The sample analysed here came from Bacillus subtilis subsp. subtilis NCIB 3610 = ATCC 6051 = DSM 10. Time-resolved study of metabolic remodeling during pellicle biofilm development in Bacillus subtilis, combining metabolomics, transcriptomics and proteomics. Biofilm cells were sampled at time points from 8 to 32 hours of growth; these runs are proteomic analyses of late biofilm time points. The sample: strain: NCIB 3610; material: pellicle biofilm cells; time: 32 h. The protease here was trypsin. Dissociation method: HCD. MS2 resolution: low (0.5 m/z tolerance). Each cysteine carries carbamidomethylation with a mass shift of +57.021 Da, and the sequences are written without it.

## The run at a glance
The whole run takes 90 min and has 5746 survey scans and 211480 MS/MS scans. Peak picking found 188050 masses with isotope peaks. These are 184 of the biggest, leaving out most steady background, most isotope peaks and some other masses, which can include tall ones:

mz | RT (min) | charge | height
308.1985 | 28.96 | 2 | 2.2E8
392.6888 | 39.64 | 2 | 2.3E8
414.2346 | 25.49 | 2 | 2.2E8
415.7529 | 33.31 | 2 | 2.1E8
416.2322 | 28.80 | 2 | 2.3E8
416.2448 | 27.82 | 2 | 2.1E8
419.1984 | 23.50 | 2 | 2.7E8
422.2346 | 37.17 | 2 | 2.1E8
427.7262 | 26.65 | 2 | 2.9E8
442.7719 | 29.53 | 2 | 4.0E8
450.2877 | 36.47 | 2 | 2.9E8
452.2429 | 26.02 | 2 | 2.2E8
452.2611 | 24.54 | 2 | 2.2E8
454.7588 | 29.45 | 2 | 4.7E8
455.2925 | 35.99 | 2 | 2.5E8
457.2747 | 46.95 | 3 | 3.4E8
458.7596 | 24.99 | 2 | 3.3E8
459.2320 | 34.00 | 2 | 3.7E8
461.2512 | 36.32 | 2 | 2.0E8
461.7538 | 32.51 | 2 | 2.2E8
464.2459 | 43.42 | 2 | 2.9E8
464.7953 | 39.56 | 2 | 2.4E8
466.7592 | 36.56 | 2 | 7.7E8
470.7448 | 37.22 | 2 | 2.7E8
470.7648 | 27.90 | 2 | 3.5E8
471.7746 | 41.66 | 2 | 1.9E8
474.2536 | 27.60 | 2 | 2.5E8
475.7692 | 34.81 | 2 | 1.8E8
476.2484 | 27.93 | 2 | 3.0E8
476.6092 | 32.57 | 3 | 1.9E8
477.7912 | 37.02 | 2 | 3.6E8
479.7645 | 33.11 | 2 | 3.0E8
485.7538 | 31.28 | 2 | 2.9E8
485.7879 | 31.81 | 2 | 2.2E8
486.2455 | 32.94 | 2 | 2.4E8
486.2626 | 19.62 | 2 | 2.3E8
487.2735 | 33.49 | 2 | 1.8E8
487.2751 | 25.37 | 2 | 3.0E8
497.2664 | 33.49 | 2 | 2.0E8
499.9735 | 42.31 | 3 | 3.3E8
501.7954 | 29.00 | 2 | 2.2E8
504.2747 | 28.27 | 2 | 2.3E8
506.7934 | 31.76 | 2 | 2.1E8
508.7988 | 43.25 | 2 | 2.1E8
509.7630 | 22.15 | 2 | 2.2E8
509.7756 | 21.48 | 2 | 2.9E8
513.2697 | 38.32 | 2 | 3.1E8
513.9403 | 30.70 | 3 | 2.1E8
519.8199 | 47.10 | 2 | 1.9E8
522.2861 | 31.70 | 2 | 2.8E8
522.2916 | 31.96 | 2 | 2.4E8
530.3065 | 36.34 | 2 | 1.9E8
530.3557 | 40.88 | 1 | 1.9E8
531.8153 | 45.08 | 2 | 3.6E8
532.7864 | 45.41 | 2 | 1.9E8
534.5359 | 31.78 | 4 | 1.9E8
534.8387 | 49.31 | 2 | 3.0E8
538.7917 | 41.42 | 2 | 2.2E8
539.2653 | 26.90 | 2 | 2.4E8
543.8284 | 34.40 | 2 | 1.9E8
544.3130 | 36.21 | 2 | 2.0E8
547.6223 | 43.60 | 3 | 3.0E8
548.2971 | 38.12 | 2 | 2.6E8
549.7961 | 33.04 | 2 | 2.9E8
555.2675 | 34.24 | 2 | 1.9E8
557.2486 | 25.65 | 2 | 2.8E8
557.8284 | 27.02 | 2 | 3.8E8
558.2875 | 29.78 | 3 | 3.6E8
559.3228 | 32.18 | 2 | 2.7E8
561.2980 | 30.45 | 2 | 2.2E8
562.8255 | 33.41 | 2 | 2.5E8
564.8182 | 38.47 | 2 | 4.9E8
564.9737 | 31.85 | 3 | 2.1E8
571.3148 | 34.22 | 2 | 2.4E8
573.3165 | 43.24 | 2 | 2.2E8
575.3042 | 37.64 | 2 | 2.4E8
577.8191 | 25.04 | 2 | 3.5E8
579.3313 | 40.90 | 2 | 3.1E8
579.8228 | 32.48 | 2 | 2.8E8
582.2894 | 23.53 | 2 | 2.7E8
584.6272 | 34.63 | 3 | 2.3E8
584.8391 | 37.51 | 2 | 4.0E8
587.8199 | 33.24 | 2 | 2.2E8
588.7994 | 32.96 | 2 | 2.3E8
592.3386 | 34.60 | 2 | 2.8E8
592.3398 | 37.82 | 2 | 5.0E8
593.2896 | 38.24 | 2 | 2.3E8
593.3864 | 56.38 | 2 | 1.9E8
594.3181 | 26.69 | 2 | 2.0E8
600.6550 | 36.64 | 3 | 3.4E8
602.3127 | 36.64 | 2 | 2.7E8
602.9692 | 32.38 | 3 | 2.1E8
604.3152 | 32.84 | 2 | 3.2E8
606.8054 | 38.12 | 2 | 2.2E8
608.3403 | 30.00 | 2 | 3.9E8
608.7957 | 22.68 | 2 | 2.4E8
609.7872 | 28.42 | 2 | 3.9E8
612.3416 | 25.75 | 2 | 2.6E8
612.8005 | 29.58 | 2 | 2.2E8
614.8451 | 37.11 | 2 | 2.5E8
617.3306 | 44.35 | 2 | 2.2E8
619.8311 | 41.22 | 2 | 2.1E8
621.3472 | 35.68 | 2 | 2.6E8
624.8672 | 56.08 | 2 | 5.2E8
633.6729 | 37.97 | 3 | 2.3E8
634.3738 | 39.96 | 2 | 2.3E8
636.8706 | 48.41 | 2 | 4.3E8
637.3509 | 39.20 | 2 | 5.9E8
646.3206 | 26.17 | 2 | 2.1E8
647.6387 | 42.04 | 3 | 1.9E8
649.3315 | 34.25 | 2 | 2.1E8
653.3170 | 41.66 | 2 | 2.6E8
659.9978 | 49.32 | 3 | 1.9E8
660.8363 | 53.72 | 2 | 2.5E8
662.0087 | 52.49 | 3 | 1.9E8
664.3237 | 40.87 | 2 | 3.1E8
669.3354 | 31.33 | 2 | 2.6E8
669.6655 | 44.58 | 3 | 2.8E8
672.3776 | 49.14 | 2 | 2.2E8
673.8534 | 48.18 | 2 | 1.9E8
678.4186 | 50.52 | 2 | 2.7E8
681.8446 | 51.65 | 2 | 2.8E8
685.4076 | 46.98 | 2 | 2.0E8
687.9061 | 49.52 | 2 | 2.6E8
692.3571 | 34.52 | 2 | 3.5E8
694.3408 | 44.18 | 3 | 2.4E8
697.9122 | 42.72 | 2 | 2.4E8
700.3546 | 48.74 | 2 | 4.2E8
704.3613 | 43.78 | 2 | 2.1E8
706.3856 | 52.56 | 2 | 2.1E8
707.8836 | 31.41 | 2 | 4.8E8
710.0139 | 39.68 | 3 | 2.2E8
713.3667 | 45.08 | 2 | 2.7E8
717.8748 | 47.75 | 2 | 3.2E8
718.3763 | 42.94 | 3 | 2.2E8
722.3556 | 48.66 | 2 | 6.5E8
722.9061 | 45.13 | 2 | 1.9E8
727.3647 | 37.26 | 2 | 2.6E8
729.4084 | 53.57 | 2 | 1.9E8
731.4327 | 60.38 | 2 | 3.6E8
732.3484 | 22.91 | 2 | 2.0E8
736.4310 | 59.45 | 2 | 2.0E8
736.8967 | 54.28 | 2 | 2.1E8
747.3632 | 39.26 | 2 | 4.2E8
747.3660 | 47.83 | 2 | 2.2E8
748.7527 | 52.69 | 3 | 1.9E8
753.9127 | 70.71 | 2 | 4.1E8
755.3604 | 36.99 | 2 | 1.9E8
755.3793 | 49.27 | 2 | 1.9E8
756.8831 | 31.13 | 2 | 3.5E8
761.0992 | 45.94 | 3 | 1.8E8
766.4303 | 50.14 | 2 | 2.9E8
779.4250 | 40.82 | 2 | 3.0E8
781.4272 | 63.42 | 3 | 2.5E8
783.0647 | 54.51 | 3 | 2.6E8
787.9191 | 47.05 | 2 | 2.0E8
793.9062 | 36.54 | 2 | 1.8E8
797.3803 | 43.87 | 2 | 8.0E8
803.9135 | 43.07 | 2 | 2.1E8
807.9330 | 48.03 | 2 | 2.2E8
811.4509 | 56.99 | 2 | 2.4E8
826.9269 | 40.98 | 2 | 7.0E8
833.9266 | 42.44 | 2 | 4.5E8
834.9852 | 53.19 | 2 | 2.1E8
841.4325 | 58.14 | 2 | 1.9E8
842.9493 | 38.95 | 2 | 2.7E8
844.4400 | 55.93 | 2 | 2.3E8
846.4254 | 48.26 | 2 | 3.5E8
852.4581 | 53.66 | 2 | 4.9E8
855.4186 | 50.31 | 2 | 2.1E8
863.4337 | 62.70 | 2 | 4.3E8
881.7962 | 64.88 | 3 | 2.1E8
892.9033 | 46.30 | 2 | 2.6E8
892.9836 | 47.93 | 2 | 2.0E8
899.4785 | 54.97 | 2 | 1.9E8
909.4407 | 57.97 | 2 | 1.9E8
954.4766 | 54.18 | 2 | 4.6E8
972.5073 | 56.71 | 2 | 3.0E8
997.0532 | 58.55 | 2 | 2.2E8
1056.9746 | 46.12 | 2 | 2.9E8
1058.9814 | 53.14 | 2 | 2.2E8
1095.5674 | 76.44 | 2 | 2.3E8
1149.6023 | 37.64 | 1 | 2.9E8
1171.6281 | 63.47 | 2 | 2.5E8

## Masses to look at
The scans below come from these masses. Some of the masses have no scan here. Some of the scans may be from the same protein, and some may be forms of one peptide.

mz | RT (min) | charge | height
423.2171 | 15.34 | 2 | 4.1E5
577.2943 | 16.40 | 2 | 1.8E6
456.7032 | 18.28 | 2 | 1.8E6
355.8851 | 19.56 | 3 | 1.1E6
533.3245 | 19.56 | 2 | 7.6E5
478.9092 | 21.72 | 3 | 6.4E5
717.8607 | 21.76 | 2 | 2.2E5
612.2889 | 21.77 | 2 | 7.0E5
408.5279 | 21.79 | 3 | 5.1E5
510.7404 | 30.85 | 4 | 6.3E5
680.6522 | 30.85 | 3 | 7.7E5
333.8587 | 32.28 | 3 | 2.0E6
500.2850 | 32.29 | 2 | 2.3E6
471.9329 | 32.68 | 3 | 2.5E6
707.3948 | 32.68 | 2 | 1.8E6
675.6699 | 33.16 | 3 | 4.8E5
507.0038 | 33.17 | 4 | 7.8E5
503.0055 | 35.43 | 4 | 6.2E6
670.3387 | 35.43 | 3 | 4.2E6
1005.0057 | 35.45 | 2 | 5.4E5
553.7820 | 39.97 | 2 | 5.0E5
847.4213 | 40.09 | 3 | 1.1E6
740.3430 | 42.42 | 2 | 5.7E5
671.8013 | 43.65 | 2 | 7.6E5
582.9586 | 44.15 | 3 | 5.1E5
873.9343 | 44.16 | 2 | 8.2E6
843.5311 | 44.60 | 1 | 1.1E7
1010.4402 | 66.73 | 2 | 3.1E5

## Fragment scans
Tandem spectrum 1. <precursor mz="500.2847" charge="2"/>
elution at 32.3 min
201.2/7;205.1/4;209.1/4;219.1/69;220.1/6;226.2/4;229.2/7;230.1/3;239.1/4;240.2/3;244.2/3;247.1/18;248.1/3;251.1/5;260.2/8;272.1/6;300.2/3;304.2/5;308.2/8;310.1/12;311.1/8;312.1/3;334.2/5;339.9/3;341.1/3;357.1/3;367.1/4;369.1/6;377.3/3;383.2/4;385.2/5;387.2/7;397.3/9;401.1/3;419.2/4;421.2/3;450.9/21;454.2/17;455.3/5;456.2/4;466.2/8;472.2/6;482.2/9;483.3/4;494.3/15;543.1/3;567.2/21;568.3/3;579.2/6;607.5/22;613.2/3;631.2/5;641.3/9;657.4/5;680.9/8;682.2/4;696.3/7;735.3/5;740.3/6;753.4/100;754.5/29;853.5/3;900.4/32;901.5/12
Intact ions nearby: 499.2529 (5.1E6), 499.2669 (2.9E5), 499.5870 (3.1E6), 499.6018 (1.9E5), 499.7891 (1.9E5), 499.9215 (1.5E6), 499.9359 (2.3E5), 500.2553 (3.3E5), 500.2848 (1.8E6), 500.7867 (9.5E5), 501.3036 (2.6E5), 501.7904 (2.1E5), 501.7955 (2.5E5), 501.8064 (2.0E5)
Plausible peptides:
1) VFGELGHLK | 99%
Protein: tRNA-2-methylthio-N(6)-dimethylallyladenosine synthase (miaB, O31778)
What each peak is:
  219.1 a2
  229.2 b2-H2O
  247.1 b2
  260.2 y2
  304.2 b3
  397.3 y3
  450.9 y8^2
  454.2 y4
  455.3 y4 iso1
  567.2 y5
  568.3 y5 iso1
  696.3 y6
  740.3 b7
  753.4 y7
  754.5 y7 iso1
  853.5 b8
  900.4 y8
  901.5 y8 iso1

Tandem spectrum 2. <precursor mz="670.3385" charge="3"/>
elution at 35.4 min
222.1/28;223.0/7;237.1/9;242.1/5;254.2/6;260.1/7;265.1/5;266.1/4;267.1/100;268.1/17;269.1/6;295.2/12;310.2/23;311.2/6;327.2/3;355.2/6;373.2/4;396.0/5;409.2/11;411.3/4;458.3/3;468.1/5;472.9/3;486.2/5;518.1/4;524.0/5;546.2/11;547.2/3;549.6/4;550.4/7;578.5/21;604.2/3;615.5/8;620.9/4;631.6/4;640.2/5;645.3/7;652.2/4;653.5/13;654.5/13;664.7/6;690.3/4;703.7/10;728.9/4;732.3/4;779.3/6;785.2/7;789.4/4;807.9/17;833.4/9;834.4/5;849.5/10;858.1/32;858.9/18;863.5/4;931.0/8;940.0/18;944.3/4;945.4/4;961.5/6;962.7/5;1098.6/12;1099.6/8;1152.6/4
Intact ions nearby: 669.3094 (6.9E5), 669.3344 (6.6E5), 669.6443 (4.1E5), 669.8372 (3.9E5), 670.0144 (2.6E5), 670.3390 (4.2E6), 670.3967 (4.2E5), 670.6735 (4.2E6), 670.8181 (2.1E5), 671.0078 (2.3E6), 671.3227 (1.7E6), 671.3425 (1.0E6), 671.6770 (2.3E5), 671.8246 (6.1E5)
Plausible peptides:
1) MYTGTILMHQTSVHVYK | 99%
Protein: Putative aminopeptidase YhfE (yhfE, O07603)
What each peak is:
  267.1 a2
  295.2 b2
  310.2 y2
  396.0 b3
  409.2 y3
  546.2 y4
  547.2 y4 iso1
  615.5 y10^2
  645.3 y5
  807.9 y14^2
  833.4 y7
  834.4 y7 iso1
  858.1 y15^2
  961.5 y8
  1098.6 y9
  1099.6 y9 iso1

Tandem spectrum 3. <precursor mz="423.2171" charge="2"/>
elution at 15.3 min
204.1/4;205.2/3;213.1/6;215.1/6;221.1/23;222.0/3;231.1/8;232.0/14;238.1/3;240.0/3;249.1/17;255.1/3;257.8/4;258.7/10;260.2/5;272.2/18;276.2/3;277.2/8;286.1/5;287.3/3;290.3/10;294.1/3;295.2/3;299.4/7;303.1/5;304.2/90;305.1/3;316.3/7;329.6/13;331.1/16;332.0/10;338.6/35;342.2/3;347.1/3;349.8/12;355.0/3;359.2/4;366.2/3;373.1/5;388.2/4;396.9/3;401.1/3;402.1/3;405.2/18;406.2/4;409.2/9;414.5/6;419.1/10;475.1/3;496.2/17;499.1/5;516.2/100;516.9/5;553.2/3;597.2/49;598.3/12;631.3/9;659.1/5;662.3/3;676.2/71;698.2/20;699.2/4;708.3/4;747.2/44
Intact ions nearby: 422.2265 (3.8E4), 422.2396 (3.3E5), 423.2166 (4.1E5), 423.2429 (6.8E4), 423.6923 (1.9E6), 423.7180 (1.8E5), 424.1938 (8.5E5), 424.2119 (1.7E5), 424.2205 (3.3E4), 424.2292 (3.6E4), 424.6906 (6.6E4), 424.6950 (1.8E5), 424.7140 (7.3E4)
Plausible peptides:
1) FTTSHPR | 98%
Protein: tRNA-2-methylthio-N(6)-dimethylallyladenosine synthase (miaB, O31778)
What each peak is:
  221.1 a2
  232.0 b2-NH3
  249.1 b2
  272.2 y2
  349.8 y6^2
  409.2 y3
  419.1 b4-H2O
  496.2 y4
  597.2 y5
  598.3 y5 iso1
  698.2 y6
  699.2 y6 iso1

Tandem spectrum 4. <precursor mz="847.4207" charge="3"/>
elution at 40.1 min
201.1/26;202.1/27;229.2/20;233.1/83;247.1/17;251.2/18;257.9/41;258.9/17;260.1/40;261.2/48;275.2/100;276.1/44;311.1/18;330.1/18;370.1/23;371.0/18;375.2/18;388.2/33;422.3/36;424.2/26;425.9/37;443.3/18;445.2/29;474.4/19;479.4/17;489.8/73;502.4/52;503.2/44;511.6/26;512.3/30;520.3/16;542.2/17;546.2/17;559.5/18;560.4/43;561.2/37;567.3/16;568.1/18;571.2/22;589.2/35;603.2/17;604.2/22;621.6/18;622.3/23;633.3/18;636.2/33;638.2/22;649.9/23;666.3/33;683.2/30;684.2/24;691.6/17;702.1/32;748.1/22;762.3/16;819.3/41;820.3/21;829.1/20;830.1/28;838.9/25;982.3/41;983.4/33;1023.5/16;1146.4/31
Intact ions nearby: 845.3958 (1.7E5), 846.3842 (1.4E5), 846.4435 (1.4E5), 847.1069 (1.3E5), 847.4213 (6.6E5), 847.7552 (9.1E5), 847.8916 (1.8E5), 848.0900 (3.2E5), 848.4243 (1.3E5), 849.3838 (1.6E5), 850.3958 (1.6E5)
Plausible peptides:
1) HHIDYKLDIYPYYGSDASAAIK | 99%
Protein: Putative aminopeptidase YhfE (yhfE, O07603)
What each peak is:
  247.1 a2
  260.1 y2
  275.2 b2
  388.2 b3
  560.4 y6
  622.3 y12^2
  649.9 b10^2
  666.3 b5
  762.3 y8
  819.3 y9
  820.3 y9 iso1
  982.3 y10

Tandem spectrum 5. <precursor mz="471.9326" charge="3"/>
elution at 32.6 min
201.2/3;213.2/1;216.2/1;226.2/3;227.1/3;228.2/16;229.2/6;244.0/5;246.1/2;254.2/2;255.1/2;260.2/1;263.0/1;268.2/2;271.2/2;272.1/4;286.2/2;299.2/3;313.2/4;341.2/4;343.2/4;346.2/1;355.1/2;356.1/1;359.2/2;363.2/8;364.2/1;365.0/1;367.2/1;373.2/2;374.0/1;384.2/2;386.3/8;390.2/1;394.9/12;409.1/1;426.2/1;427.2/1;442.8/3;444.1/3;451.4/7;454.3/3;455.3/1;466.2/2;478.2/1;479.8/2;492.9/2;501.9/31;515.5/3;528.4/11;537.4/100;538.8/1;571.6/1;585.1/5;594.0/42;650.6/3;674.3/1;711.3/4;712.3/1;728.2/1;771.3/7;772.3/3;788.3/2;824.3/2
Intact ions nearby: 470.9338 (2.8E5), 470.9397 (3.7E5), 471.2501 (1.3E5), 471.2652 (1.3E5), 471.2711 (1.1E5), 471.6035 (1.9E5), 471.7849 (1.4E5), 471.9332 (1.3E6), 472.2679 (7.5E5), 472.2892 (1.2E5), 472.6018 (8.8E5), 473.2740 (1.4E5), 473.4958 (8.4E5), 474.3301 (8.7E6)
Plausible peptides:
1) GGLIATLPGRDTSR | 99%
Protein: Putative aminopeptidase YhfE (yhfE, O07603)
What each peak is:
  228.2 b3
  244.0 y2-H2O
  341.2 b4
  363.2 y3
  364.2 y3 iso1
  394.9 y7^2
  451.4 y8^2
  501.9 y9^2
  528.4 y10-H2O^2
  537.4 y10^2
  594.0 y11^2
  650.6 y12^2

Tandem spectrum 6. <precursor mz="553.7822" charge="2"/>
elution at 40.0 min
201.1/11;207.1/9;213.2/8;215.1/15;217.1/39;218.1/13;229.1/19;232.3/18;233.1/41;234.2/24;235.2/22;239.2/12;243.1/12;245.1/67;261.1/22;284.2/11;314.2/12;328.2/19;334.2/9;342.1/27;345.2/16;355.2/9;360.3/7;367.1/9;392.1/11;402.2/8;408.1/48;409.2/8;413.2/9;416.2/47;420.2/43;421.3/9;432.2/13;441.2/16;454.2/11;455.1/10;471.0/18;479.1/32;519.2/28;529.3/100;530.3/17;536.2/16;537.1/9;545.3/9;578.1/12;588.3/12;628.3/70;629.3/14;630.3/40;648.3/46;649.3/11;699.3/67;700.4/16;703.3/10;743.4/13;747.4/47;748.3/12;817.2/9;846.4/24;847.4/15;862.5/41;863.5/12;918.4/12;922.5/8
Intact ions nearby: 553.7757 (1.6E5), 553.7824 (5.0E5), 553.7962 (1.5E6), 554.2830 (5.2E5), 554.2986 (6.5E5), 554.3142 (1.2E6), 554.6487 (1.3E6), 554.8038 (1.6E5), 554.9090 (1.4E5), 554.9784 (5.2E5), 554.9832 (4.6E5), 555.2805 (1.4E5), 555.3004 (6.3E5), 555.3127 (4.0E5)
Plausible peptides:
1) EMVVEVWSK | 99%
Protein: tRNA-2-methylthio-N(6)-dimethylallyladenosine synthase (miaB, O31778)
What each peak is:
  217.1 y2-NH3
  233.1 a2
  243.1 b2-H2O
  261.1 b2
  342.1 b3-H2O
  360.3 b3
  402.2 y3-H2O
  420.2 y3
  421.3 y3 iso1
  441.2 b4-H2O
  519.2 y4
  588.3 b5
  648.3 y5
  649.3 y5 iso1
  747.4 y6
  748.3 y6 iso1
  846.4 y7
  847.4 y7 iso1

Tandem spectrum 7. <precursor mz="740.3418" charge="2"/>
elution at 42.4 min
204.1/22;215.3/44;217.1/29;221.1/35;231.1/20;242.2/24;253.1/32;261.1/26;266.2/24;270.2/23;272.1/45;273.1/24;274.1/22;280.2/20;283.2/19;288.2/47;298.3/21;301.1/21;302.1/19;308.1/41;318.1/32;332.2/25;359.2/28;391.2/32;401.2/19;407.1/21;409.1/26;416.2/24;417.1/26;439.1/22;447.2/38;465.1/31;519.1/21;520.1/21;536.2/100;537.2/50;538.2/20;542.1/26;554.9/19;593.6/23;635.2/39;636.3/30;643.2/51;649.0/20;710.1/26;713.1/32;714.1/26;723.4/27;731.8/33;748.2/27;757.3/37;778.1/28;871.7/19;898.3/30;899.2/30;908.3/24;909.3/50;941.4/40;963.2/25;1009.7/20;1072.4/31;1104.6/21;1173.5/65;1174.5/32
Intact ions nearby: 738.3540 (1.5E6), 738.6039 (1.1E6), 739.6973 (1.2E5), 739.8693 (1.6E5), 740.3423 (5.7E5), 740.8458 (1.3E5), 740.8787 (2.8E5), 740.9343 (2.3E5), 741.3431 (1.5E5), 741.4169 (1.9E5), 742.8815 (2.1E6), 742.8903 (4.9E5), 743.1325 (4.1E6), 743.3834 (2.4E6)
Plausible peptides:
1) FCTYCIVPYTR | 99%
Protein: tRNA-2-methylthio-N(6)-dimethylallyladenosine synthase (miaB, O31778)
What each peak is:
  280.2 a2
  308.1 b2
  318.1 y5^2
  409.1 b3
  439.1 y3
  519.1 y4-NH3
  536.2 y4
  635.2 y5
  748.2 y6
  908.3 y7

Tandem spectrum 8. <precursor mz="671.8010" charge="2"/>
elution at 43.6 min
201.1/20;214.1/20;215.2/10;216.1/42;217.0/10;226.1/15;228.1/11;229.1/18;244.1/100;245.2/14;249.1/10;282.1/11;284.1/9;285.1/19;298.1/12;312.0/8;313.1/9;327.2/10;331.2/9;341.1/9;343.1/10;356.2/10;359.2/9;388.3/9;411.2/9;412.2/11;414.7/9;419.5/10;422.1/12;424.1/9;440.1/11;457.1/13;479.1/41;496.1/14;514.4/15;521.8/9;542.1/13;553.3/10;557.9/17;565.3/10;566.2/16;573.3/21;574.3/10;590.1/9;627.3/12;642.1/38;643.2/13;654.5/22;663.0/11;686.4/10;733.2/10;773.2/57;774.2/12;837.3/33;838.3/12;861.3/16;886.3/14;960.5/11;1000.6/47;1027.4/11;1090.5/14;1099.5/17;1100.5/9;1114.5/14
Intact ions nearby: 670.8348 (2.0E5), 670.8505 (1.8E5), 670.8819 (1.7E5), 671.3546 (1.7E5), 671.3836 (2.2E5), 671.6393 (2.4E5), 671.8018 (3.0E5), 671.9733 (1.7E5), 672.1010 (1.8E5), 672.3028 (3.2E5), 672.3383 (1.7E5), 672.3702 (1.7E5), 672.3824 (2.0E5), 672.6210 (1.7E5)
Plausible peptides:
1) GWVNIMYGCDK | 99%
Protein: tRNA-2-methylthio-N(6)-dimethylallyladenosine synthase (miaB, O31778)
What each peak is:
  216.1 a2
  226.1 b2-H2O
  244.1 b2
  343.1 b3
  422.1 y3
  440.1 b4-NH3
  457.1 b4
  479.1 y4
  553.3 b5-NH3
  642.1 y5
  643.2 y5 iso1
  663.0 p-H2O^2
  773.2 y6
  774.2 y6 iso1
  886.3 y7
  1000.6 y8
  1099.5 y9
  1100.5 y9 iso1

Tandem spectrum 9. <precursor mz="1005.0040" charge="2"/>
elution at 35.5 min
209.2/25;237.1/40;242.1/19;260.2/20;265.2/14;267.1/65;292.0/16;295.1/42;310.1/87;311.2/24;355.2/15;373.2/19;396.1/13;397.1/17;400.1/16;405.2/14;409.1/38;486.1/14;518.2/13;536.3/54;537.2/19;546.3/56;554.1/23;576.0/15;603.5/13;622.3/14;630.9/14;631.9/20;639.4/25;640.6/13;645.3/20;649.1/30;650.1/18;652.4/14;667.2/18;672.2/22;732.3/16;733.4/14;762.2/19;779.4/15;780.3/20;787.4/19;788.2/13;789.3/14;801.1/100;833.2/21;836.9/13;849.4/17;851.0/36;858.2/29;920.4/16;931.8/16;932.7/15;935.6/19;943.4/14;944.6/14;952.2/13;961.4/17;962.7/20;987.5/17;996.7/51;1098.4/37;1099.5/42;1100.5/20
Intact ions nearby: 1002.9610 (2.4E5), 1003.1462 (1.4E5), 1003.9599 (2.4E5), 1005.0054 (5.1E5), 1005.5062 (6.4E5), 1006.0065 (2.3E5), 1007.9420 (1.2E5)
The same neutral mass as scan 2, in a different charge state and at about the same time. Recurring here: that scan's b3, y2, y3, y4, y5, y7, y8 and y9.
Plausible peptides:
1) MYTGTILMHQTSVHVYK | 99%
Protein: Putative aminopeptidase YhfE (yhfE, O07603)
What each peak is:
  267.1 a2
  292.0 y2-H2O
  295.1 b2
  310.1 y2
  396.1 b3
  409.1 y3
  546.3 y4
  554.1 b5
  639.4 a6 or b11^2
  645.3 y5
  649.1 b6-H2O
  667.2 b6
  732.3 y6
  762.2 b7-H2O
  780.3 b7
  833.2 y7
  943.4 y8-H2O
  961.4 y8
  996.7 p-NH3^2
  1098.4 y9

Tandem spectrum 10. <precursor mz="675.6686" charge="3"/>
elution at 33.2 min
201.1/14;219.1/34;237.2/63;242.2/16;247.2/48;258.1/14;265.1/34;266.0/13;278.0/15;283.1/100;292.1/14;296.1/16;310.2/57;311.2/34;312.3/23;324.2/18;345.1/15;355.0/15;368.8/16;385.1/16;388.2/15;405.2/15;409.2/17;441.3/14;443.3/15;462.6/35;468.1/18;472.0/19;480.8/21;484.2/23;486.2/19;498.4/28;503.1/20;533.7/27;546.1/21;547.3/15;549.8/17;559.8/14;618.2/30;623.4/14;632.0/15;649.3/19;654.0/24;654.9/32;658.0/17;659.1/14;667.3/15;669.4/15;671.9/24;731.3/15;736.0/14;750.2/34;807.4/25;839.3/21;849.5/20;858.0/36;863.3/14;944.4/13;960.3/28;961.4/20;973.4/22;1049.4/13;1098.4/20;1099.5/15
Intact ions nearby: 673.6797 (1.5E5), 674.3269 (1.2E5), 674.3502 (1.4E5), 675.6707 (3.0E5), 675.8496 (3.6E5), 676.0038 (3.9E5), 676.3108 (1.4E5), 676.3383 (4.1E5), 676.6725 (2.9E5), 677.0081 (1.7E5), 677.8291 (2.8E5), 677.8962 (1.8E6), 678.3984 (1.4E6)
Against scan 2, this peptide measures about 15.99 Da heavier. Shared peaks include scan 2's y2, y3 and y15^2.
Plausible peptides:
1) M(ox)YTGTILMHQTSVHVYK | 90%
2) MYTGTILM(ox)HQTSVHVYK | 5%
The site of the modification is ambiguous.
Protein: Putative aminopeptidase YhfE (yhfE, O07603)
What each peak is for the first candidate:
  283.1 a2
  292.1 y2-H2O
  310.2 y2
  409.2 y3
  486.2 y12^3
  549.8 y9^2
  671.9 y11^2
  807.4 y14^2
  858.0 y15^2

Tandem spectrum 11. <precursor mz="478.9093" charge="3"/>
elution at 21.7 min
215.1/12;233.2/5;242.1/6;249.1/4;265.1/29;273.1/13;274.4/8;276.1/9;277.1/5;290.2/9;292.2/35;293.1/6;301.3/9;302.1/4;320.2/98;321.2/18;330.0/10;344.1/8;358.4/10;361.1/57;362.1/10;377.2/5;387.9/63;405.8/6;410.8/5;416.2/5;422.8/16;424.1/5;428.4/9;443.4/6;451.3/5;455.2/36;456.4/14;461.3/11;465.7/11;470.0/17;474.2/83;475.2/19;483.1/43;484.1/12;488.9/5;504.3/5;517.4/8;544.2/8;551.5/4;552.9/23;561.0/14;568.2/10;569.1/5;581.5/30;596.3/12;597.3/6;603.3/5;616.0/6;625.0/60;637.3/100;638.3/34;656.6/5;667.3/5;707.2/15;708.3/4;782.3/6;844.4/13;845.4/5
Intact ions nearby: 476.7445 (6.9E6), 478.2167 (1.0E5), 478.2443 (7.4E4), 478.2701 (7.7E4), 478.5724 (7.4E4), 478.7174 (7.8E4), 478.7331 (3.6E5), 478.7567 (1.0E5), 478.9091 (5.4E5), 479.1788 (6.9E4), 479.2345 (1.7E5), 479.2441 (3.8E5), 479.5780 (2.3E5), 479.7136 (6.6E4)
Plausible peptides:
1) DASGPYHYQLRK | 90%
Protein: Putative aminopeptidase YhfE (yhfE, O07603)
What each peak is:
  387.9 y9^3
  416.2 y3
  422.8 y6^2
  504.3 y7^2
  544.2 y4
  552.9 y8^2
  581.5 y9^2
  625.0 y10^2
  707.2 y5
  708.3 y5 iso1
  844.4 y6
  845.4 y6 iso1

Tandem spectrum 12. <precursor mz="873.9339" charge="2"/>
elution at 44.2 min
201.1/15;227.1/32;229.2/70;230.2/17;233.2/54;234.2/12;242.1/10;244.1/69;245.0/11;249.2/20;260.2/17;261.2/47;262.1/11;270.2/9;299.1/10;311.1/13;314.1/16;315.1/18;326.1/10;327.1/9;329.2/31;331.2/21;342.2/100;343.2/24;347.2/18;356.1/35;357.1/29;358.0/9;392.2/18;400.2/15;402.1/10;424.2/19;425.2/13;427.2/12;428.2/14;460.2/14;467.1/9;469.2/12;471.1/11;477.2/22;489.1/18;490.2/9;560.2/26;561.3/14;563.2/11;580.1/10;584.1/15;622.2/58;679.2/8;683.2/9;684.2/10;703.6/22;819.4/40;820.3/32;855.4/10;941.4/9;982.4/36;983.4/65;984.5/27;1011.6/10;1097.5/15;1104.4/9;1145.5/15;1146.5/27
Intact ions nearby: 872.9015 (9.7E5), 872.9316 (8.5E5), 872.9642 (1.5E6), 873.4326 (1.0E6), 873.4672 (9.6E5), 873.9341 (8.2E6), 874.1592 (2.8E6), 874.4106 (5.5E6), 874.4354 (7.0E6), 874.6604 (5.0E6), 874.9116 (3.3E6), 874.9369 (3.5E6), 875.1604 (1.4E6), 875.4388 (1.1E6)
Relative to scan 4, this peptide measures about 793.39 Da lighter. The peaks in common include that scan's y2, y6, y9, y10 and y12^2.
Plausible peptides:
1) LDIYPYYGSDASAAIK | 99%
Protein: Putative aminopeptidase YhfE (yhfE, O07603)
What each peak is:
  201.1 a2
  229.2 b2
  242.1 y2-H2O
  260.2 y2
  314.1 a3 or y3-NH3
  331.2 y3
  342.2 b3
  402.1 y4
  477.2 a4
  489.1 y5
  560.2 y6
  584.1 b5-H2O
  622.2 y12^2
  819.4 y9
  982.4 y10
  1145.5 y11

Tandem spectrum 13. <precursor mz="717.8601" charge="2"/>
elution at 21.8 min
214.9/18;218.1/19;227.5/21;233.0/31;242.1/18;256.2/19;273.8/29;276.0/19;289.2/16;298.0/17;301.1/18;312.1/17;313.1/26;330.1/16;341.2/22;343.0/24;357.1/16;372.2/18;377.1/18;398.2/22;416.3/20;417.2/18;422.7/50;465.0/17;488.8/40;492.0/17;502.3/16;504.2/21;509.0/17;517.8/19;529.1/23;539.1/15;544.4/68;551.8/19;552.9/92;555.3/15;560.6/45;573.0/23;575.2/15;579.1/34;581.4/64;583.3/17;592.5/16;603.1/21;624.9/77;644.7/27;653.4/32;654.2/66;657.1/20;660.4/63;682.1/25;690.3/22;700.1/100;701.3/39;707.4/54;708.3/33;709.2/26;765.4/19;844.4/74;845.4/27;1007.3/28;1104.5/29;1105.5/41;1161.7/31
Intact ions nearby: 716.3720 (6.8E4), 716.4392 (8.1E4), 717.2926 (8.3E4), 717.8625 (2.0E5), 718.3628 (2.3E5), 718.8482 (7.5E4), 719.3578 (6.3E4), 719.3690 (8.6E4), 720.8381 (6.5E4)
The same neutral mass as scan 11, in a different charge state and at about the same time. Shared peaks include that scan's y4, y5, y6, y6^2, y7^2, y8^2, y9^2 and y10^2.
Plausible peptides:
1) DASGPYHYQLRK | 99%
Protein: Putative aminopeptidase YhfE (yhfE, O07603)
What each peak is:
  256.2 b3-H2O
  313.1 b4-H2O
  398.2 y3-H2O
  416.3 y3
  422.7 y6^2
  504.2 y7^2
  544.4 y4
  552.9 y8^2
  581.4 y9^2
  624.9 y10^2
  660.4 y11^2
  690.3 y5-NH3
  707.4 y5
  844.4 y6
  845.4 y6 iso1
  1007.3 y7
  1104.5 y8
  1161.7 y9

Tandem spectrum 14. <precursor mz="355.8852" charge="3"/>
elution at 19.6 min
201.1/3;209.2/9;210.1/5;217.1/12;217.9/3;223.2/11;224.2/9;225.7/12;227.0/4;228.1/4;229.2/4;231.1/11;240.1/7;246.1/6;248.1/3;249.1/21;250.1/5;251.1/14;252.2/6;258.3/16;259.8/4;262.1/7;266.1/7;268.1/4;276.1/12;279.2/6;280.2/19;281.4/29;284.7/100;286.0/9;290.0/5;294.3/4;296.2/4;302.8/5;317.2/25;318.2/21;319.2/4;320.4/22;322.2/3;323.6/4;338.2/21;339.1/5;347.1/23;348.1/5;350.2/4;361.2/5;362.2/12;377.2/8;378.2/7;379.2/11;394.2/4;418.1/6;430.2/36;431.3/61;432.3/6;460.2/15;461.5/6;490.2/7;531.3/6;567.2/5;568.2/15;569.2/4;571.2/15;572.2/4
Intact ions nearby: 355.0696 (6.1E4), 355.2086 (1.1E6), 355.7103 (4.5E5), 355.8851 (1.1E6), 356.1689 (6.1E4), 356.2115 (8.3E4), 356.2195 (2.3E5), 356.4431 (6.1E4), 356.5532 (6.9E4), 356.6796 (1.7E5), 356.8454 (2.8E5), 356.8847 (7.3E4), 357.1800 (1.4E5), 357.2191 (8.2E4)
Plausible peptides:
1) KHLVQLAEK | 95%
Protein: Putative aminopeptidase YhfE (yhfE, O07603)
What each peak is:
  249.1 b2-NH3
  266.1 b2
  276.1 y2
  347.1 y3
  362.2 b3-NH3
  379.2 b3

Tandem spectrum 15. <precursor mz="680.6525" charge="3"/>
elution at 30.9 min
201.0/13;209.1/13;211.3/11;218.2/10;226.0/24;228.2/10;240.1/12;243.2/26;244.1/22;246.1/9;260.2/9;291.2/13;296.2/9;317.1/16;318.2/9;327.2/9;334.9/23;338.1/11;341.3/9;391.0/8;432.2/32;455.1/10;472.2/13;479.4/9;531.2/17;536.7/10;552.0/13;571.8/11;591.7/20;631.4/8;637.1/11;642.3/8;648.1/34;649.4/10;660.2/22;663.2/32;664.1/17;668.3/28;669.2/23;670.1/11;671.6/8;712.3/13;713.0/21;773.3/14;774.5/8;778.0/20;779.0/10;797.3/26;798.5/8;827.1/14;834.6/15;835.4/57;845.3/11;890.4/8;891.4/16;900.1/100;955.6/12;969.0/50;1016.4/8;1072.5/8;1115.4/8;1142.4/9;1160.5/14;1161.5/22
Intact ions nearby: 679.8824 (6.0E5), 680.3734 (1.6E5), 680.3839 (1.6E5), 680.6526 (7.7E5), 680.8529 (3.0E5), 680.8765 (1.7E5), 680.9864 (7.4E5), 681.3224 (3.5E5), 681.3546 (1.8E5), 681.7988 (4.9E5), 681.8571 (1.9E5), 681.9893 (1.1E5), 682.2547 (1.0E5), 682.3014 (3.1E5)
Plausible peptides:
1) NQENMEIRLDEPVHCR | 99%
Protein: Putative aminopeptidase YhfE (yhfE, O07603)
What each peak is:
  226.0 b2-NH3
  243.2 b2
  317.1 y2-H2O
  334.9 y2
  432.2 y10^3
  472.2 y3
  591.7 y9^2
  648.1 y10^2
  668.3 y5
  712.3 y11^2
  778.0 y12^2
  797.3 y6

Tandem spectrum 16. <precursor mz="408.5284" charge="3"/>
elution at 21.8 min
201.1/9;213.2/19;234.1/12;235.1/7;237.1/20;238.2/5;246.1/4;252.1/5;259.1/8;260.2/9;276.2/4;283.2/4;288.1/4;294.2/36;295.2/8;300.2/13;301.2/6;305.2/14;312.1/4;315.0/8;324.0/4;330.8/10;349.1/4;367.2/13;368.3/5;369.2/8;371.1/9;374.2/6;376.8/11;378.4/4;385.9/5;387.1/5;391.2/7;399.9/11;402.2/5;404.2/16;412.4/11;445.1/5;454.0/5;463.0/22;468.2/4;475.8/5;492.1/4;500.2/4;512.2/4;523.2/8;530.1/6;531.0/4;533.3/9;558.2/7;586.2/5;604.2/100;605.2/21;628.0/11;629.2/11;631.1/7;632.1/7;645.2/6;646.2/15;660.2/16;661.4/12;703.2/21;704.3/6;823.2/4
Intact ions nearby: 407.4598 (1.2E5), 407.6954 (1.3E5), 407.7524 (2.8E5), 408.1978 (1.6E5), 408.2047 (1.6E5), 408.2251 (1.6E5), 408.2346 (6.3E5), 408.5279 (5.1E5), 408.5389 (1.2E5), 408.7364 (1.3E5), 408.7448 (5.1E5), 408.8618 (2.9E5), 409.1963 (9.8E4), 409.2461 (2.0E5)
Plausible peptides:
1) EAVTYHNDFK | 99%
Protein: tRNA-2-methylthio-N(6)-dimethylallyladenosine synthase (miaB, O31778)
What each peak is:
  201.1 b2
  294.2 y2
  300.2 b3
  330.8 y5^2
  391.2 y3-H2O
  412.4 y6^2
  463.0 y7^2
  523.2 y4
  660.2 y5

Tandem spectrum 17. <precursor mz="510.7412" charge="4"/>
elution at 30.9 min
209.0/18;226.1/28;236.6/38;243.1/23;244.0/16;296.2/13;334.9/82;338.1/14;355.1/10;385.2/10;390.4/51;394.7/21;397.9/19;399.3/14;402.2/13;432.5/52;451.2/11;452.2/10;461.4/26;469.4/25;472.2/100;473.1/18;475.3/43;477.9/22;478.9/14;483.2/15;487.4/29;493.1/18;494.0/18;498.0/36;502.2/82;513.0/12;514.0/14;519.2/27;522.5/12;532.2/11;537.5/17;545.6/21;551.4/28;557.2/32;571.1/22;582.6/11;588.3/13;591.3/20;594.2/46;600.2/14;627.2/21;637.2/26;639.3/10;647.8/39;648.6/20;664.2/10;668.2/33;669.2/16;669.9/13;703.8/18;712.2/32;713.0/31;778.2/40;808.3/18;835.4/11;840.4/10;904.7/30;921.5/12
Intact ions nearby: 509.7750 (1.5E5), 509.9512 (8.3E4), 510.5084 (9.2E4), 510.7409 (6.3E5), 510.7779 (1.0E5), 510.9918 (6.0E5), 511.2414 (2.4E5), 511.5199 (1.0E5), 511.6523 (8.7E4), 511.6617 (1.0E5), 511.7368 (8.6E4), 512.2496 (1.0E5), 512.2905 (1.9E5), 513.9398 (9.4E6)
The same neutral mass as scan 15, at another charge and at about the same time. Recurring here: scan 15's y2, y3, y5, y9^2, y10^2, y10^3, y11^2 and y12^2.
Plausible peptides:
1) NQENMEIRLDEPVHCR | 99%
Protein: Putative aminopeptidase YhfE (yhfE, O07603)
What each peak is:
  236.6 y3^2
  243.1 b2
  334.9 y2
  399.3 y6^2
  432.5 y10^3
  472.2 y3
  473.1 y3 iso1
  475.3 y11^3
  557.2 y13^3
  571.1 y4
  591.3 y9^2
  647.8 y10^2
  668.2 y5
  669.2 y5 iso1
  712.2 y11^2
  778.2 y12^2

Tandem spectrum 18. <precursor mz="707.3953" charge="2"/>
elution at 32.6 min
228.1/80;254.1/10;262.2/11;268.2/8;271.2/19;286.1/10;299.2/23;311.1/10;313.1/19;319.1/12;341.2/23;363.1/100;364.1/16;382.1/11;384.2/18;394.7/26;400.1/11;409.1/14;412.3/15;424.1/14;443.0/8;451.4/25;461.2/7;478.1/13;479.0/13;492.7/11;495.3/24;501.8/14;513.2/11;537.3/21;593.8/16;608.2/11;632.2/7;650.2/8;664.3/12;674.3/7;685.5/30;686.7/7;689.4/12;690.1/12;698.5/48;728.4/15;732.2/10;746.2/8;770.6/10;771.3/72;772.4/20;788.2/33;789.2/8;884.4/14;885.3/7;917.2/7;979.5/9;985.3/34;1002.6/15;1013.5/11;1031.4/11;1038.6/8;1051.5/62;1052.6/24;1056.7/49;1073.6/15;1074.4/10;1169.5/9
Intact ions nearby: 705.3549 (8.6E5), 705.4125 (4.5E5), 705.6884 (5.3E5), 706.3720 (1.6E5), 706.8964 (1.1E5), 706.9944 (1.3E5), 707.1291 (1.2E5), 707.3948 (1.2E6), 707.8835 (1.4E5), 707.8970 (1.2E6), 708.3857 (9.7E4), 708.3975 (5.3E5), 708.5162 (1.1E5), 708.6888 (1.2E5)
Same neutral mass as scan 5, at another charge and at about the same time. The peaks in common include scan 5's b3, b4, y3, y7^2, y8^2, y9^2, y10^2 and y11^2.
Plausible peptides:
1) GGLIATLPGRDTSR | 99%
Protein: Putative aminopeptidase YhfE (yhfE, O07603)
What each peak is:
  228.1 b3
  262.2 y2
  313.1 a4
  341.2 b4
  363.1 y3
  364.1 y3 iso1
  384.2 a5
  394.7 y7^2
  412.3 b5
  451.4 y8^2
  461.2 y4-NH3
  478.1 y4
  495.3 b6-H2O
  501.8 y9^2
  513.2 b6
  537.3 y10^2
  593.8 y11^2
  674.3 y6-NH3
  698.5 p-H2O^2
  771.3 y7-NH3
  772.4 y7-NH3 iso1
  788.2 y7
  789.2 y7 iso1
  1002.6 y9
  1051.5 b11
  1052.6 b11 iso1
  1073.6 y10
  1074.4 y10 iso1

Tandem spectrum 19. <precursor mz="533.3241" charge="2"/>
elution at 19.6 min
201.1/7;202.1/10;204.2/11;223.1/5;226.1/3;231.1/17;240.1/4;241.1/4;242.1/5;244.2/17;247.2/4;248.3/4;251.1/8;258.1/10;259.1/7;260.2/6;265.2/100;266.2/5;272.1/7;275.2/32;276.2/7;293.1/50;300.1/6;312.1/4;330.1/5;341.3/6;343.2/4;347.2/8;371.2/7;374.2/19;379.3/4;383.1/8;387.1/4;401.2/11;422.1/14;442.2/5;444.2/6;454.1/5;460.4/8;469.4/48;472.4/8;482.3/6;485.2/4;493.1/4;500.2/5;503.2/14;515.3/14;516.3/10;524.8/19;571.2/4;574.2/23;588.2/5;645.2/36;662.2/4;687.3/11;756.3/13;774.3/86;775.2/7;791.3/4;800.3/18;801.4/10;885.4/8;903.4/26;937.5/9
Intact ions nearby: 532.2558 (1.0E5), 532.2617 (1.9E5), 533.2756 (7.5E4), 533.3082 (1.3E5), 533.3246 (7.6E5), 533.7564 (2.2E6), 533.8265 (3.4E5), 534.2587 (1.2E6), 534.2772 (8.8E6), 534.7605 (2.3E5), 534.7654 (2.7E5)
Plausible peptides:
1) KHLVQLAEK | 99%
Protein: Putative aminopeptidase YhfE (yhfE, O07603)
What each peak is:
  258.1 y2-H2O
  330.1 y3-NH3
  347.2 y3
  379.3 b3
  401.2 y7^2
  442.2 y4-H2O
  469.4 y8^2
  571.2 y5-NH3
  687.3 y6
  800.3 y7
  801.4 y7 iso1
  937.5 y8

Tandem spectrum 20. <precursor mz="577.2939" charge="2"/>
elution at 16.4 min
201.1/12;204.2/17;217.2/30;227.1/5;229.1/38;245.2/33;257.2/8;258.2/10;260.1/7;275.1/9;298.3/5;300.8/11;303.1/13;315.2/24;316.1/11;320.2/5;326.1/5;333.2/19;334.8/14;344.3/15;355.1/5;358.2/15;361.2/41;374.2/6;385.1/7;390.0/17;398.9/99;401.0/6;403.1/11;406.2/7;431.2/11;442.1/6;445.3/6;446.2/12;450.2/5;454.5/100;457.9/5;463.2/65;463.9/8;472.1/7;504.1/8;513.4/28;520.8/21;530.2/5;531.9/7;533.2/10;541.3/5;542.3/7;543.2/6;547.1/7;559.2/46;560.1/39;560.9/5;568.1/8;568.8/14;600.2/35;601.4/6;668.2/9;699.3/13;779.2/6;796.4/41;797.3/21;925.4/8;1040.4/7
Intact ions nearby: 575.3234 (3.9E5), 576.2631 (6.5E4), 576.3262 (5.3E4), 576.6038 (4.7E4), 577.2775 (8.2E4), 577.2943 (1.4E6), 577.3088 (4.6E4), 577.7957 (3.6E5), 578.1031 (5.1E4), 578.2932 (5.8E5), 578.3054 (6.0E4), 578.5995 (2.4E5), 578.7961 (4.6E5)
Plausible peptides:
1) LDEPVHCRK | 99%
Protein: Putative aminopeptidase YhfE (yhfE, O07603)
What each peak is:
  201.1 a2
  229.1 b2
  300.8 y4^2
  303.1 y2
  358.2 b3
  398.9 y6^2
  445.3 y3-H2O
  446.2 y3-NH3
  463.2 y3
  520.8 y8^2
  568.1 p-H2O^2
  600.2 y4
  601.4 y4 iso1
  699.3 y5
  779.2 y6-NH3
  796.4 y6
  797.3 y6 iso1
  925.4 y7
  1040.4 y8

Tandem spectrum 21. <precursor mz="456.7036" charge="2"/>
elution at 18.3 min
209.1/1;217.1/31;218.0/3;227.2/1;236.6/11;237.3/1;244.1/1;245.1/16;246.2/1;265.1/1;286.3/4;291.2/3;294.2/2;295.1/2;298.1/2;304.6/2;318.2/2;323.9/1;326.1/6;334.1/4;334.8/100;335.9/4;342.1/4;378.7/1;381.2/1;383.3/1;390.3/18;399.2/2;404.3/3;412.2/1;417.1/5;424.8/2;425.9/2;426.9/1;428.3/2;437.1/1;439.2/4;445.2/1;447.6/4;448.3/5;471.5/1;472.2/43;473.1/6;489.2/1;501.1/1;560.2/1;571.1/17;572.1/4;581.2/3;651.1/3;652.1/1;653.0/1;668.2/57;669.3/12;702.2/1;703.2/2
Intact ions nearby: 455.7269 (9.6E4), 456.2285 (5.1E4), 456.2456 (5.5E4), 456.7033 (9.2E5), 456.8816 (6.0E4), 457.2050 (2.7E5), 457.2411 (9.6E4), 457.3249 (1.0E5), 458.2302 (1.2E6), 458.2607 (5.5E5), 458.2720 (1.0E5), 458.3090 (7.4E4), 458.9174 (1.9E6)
Relative to scan 17, the neutral mass is about 1127.54 Da lighter. Recurring here: that scan's y3, y4 and y5.
Plausible peptides:
1) DEPVHCR | 98%
Protein: Putative aminopeptidase YhfE (yhfE, O07603)
What each peak is:
  217.1 a2
  245.1 b2
  286.3 y4^2
  334.8 y5^2 or y2
  342.1 b3
  390.3 y6-H2O^2
  447.6 p-H2O^2
  472.2 y3
  473.1 y3 iso1
  571.1 y4
  572.1 y4 iso1
  668.2 y5
  669.3 y5 iso1

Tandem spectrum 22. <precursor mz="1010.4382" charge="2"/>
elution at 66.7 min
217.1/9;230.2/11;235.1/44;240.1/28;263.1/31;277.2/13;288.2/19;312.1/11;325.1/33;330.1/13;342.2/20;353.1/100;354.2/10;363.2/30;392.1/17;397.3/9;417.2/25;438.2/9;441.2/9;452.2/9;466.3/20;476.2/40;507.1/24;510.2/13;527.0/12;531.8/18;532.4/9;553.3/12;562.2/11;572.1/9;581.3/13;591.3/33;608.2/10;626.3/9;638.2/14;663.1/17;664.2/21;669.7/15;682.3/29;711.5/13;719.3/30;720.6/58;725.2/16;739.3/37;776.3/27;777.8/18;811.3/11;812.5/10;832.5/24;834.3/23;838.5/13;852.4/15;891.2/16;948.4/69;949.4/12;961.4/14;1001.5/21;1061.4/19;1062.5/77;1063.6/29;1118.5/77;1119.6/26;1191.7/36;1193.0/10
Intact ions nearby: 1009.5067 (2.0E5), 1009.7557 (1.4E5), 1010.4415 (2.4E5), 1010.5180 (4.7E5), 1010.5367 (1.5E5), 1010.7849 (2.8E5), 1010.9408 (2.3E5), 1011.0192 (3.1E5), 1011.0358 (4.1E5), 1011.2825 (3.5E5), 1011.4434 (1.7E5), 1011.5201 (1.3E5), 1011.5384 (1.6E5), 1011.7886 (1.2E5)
Plausible peptides:
1) DFEDMTYGLGDLMDELR | 99%
Protein: tRNA-2-methylthio-N(6)-dimethylallyladenosine synthase (miaB, O31778)
What each peak is:
  235.1 a2
  263.1 b2
  288.2 y2
  392.1 b3
  417.2 y3
  507.1 b4
  638.2 b5
  739.3 b6
  776.3 y6
  948.4 y8
  949.4 y8 iso1
  1001.5 p-H2O^2
  1061.4 y9
  1118.5 y10
  1119.6 y10 iso1

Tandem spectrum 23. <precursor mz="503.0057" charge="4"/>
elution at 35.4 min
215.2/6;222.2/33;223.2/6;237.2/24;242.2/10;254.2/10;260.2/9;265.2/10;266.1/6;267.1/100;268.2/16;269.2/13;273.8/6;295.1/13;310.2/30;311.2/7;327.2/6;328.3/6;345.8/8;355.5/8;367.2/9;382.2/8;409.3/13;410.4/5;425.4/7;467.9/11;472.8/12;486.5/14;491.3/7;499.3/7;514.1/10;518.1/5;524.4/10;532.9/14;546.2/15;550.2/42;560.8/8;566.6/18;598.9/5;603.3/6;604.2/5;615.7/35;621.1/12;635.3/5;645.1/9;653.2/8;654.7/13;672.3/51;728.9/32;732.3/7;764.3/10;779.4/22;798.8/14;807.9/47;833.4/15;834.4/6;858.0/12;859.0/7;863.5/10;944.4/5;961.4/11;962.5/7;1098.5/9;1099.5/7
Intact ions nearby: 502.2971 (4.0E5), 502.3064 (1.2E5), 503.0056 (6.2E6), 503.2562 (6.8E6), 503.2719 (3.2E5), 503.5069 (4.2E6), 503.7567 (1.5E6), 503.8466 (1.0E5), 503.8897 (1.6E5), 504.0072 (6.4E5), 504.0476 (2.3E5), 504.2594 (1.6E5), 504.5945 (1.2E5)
Same neutral mass as scan 2, in a different charge state and at about the same time. The peaks in common include scan 2's y4, y5, y7, y8, y9, y10^2, y14^2 and y15^2.
Plausible peptides:
1) MYTGTILMHQTSVHVYK | 99%
Protein: Putative aminopeptidase YhfE (yhfE, O07603)
What each peak is:
  267.1 a2
  273.8 y4^2
  295.1 b2
  310.2 y2
  367.2 y9^3 or y6^2
  409.3 y3
  546.2 y4
  550.2 y9^2
  615.7 y10^2
  645.1 y5
  672.3 y11^2
  728.9 y12^2
  779.4 y13^2
  807.9 y14^2
  833.4 y7
  834.4 y7 iso1
  858.0 y15^2
  944.4 y8-NH3
  961.4 y8
  962.5 y8 iso1
  1098.5 y9
  1099.5 y9 iso1

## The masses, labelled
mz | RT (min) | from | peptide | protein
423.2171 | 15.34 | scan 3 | FTTSHPR | miaB
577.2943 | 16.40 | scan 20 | LDEPVHCRK | yhfE
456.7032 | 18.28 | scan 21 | DEPVHCR | yhfE
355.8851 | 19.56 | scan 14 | KHLVQLAEK | yhfE
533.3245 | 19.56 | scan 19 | KHLVQLAEK | yhfE
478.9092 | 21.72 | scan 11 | DASGPYHYQLRK | yhfE
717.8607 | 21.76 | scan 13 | DASGPYHYQLRK | yhfE
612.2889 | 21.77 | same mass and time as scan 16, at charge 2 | EAVTYHNDFK | miaB
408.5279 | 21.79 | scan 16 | EAVTYHNDFK | miaB
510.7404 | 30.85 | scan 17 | NQENMEIRLDEPVHCR | yhfE
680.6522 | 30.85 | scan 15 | NQENMEIRLDEPVHCR | yhfE
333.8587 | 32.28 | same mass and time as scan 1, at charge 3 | VFGELGHLK | miaB
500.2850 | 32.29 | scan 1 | VFGELGHLK | miaB
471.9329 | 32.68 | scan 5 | GGLIATLPGRDTSR | yhfE
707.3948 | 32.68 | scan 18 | GGLIATLPGRDTSR | yhfE
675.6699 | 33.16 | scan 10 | M(ox)YTGTILMHQTSVHVYK (site uncertain) | yhfE
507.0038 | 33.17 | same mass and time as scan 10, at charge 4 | M(ox)YTGTILMHQTSVHVYK (site uncertain) | yhfE
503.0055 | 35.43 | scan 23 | MYTGTILMHQTSVHVYK | yhfE
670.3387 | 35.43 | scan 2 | MYTGTILMHQTSVHVYK | yhfE
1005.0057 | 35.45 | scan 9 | MYTGTILMHQTSVHVYK | yhfE
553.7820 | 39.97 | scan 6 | EMVVEVWSK | miaB
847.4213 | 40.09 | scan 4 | HHIDYKLDIYPYYGSDASAAIK | yhfE
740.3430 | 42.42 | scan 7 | FCTYCIVPYTR | miaB
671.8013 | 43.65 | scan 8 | GWVNIMYGCDK | miaB
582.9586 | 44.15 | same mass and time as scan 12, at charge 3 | LDIYPYYGSDASAAIK | yhfE
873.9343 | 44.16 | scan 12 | LDIYPYYGSDASAAIK | yhfE
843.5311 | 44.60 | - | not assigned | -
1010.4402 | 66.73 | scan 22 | DFEDMTYGLGDLMDELR | miaB

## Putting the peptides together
- Scans 1, 3, 6, 7, 8, 16 and 22: 7 peptides of tRNA-2-methylthio-N(6)-dimethylallyladenosine synthase (miaB, O31778). These scans cover residues 45-54, 121-129, 187-195, 213-234, 273-289 and 298-304 of its 509 residues.
- Scans 2, 4, 5, 9, 10, 11, 12, 13, 14, 15, 17, 18, 19, 20, 21 and 23: 9 peptides of Putative aminopeptidase YhfE (yhfE, O07603). These scans cover residues 48-61, 112-128, 136-152 and 261-302 of its 346 residues.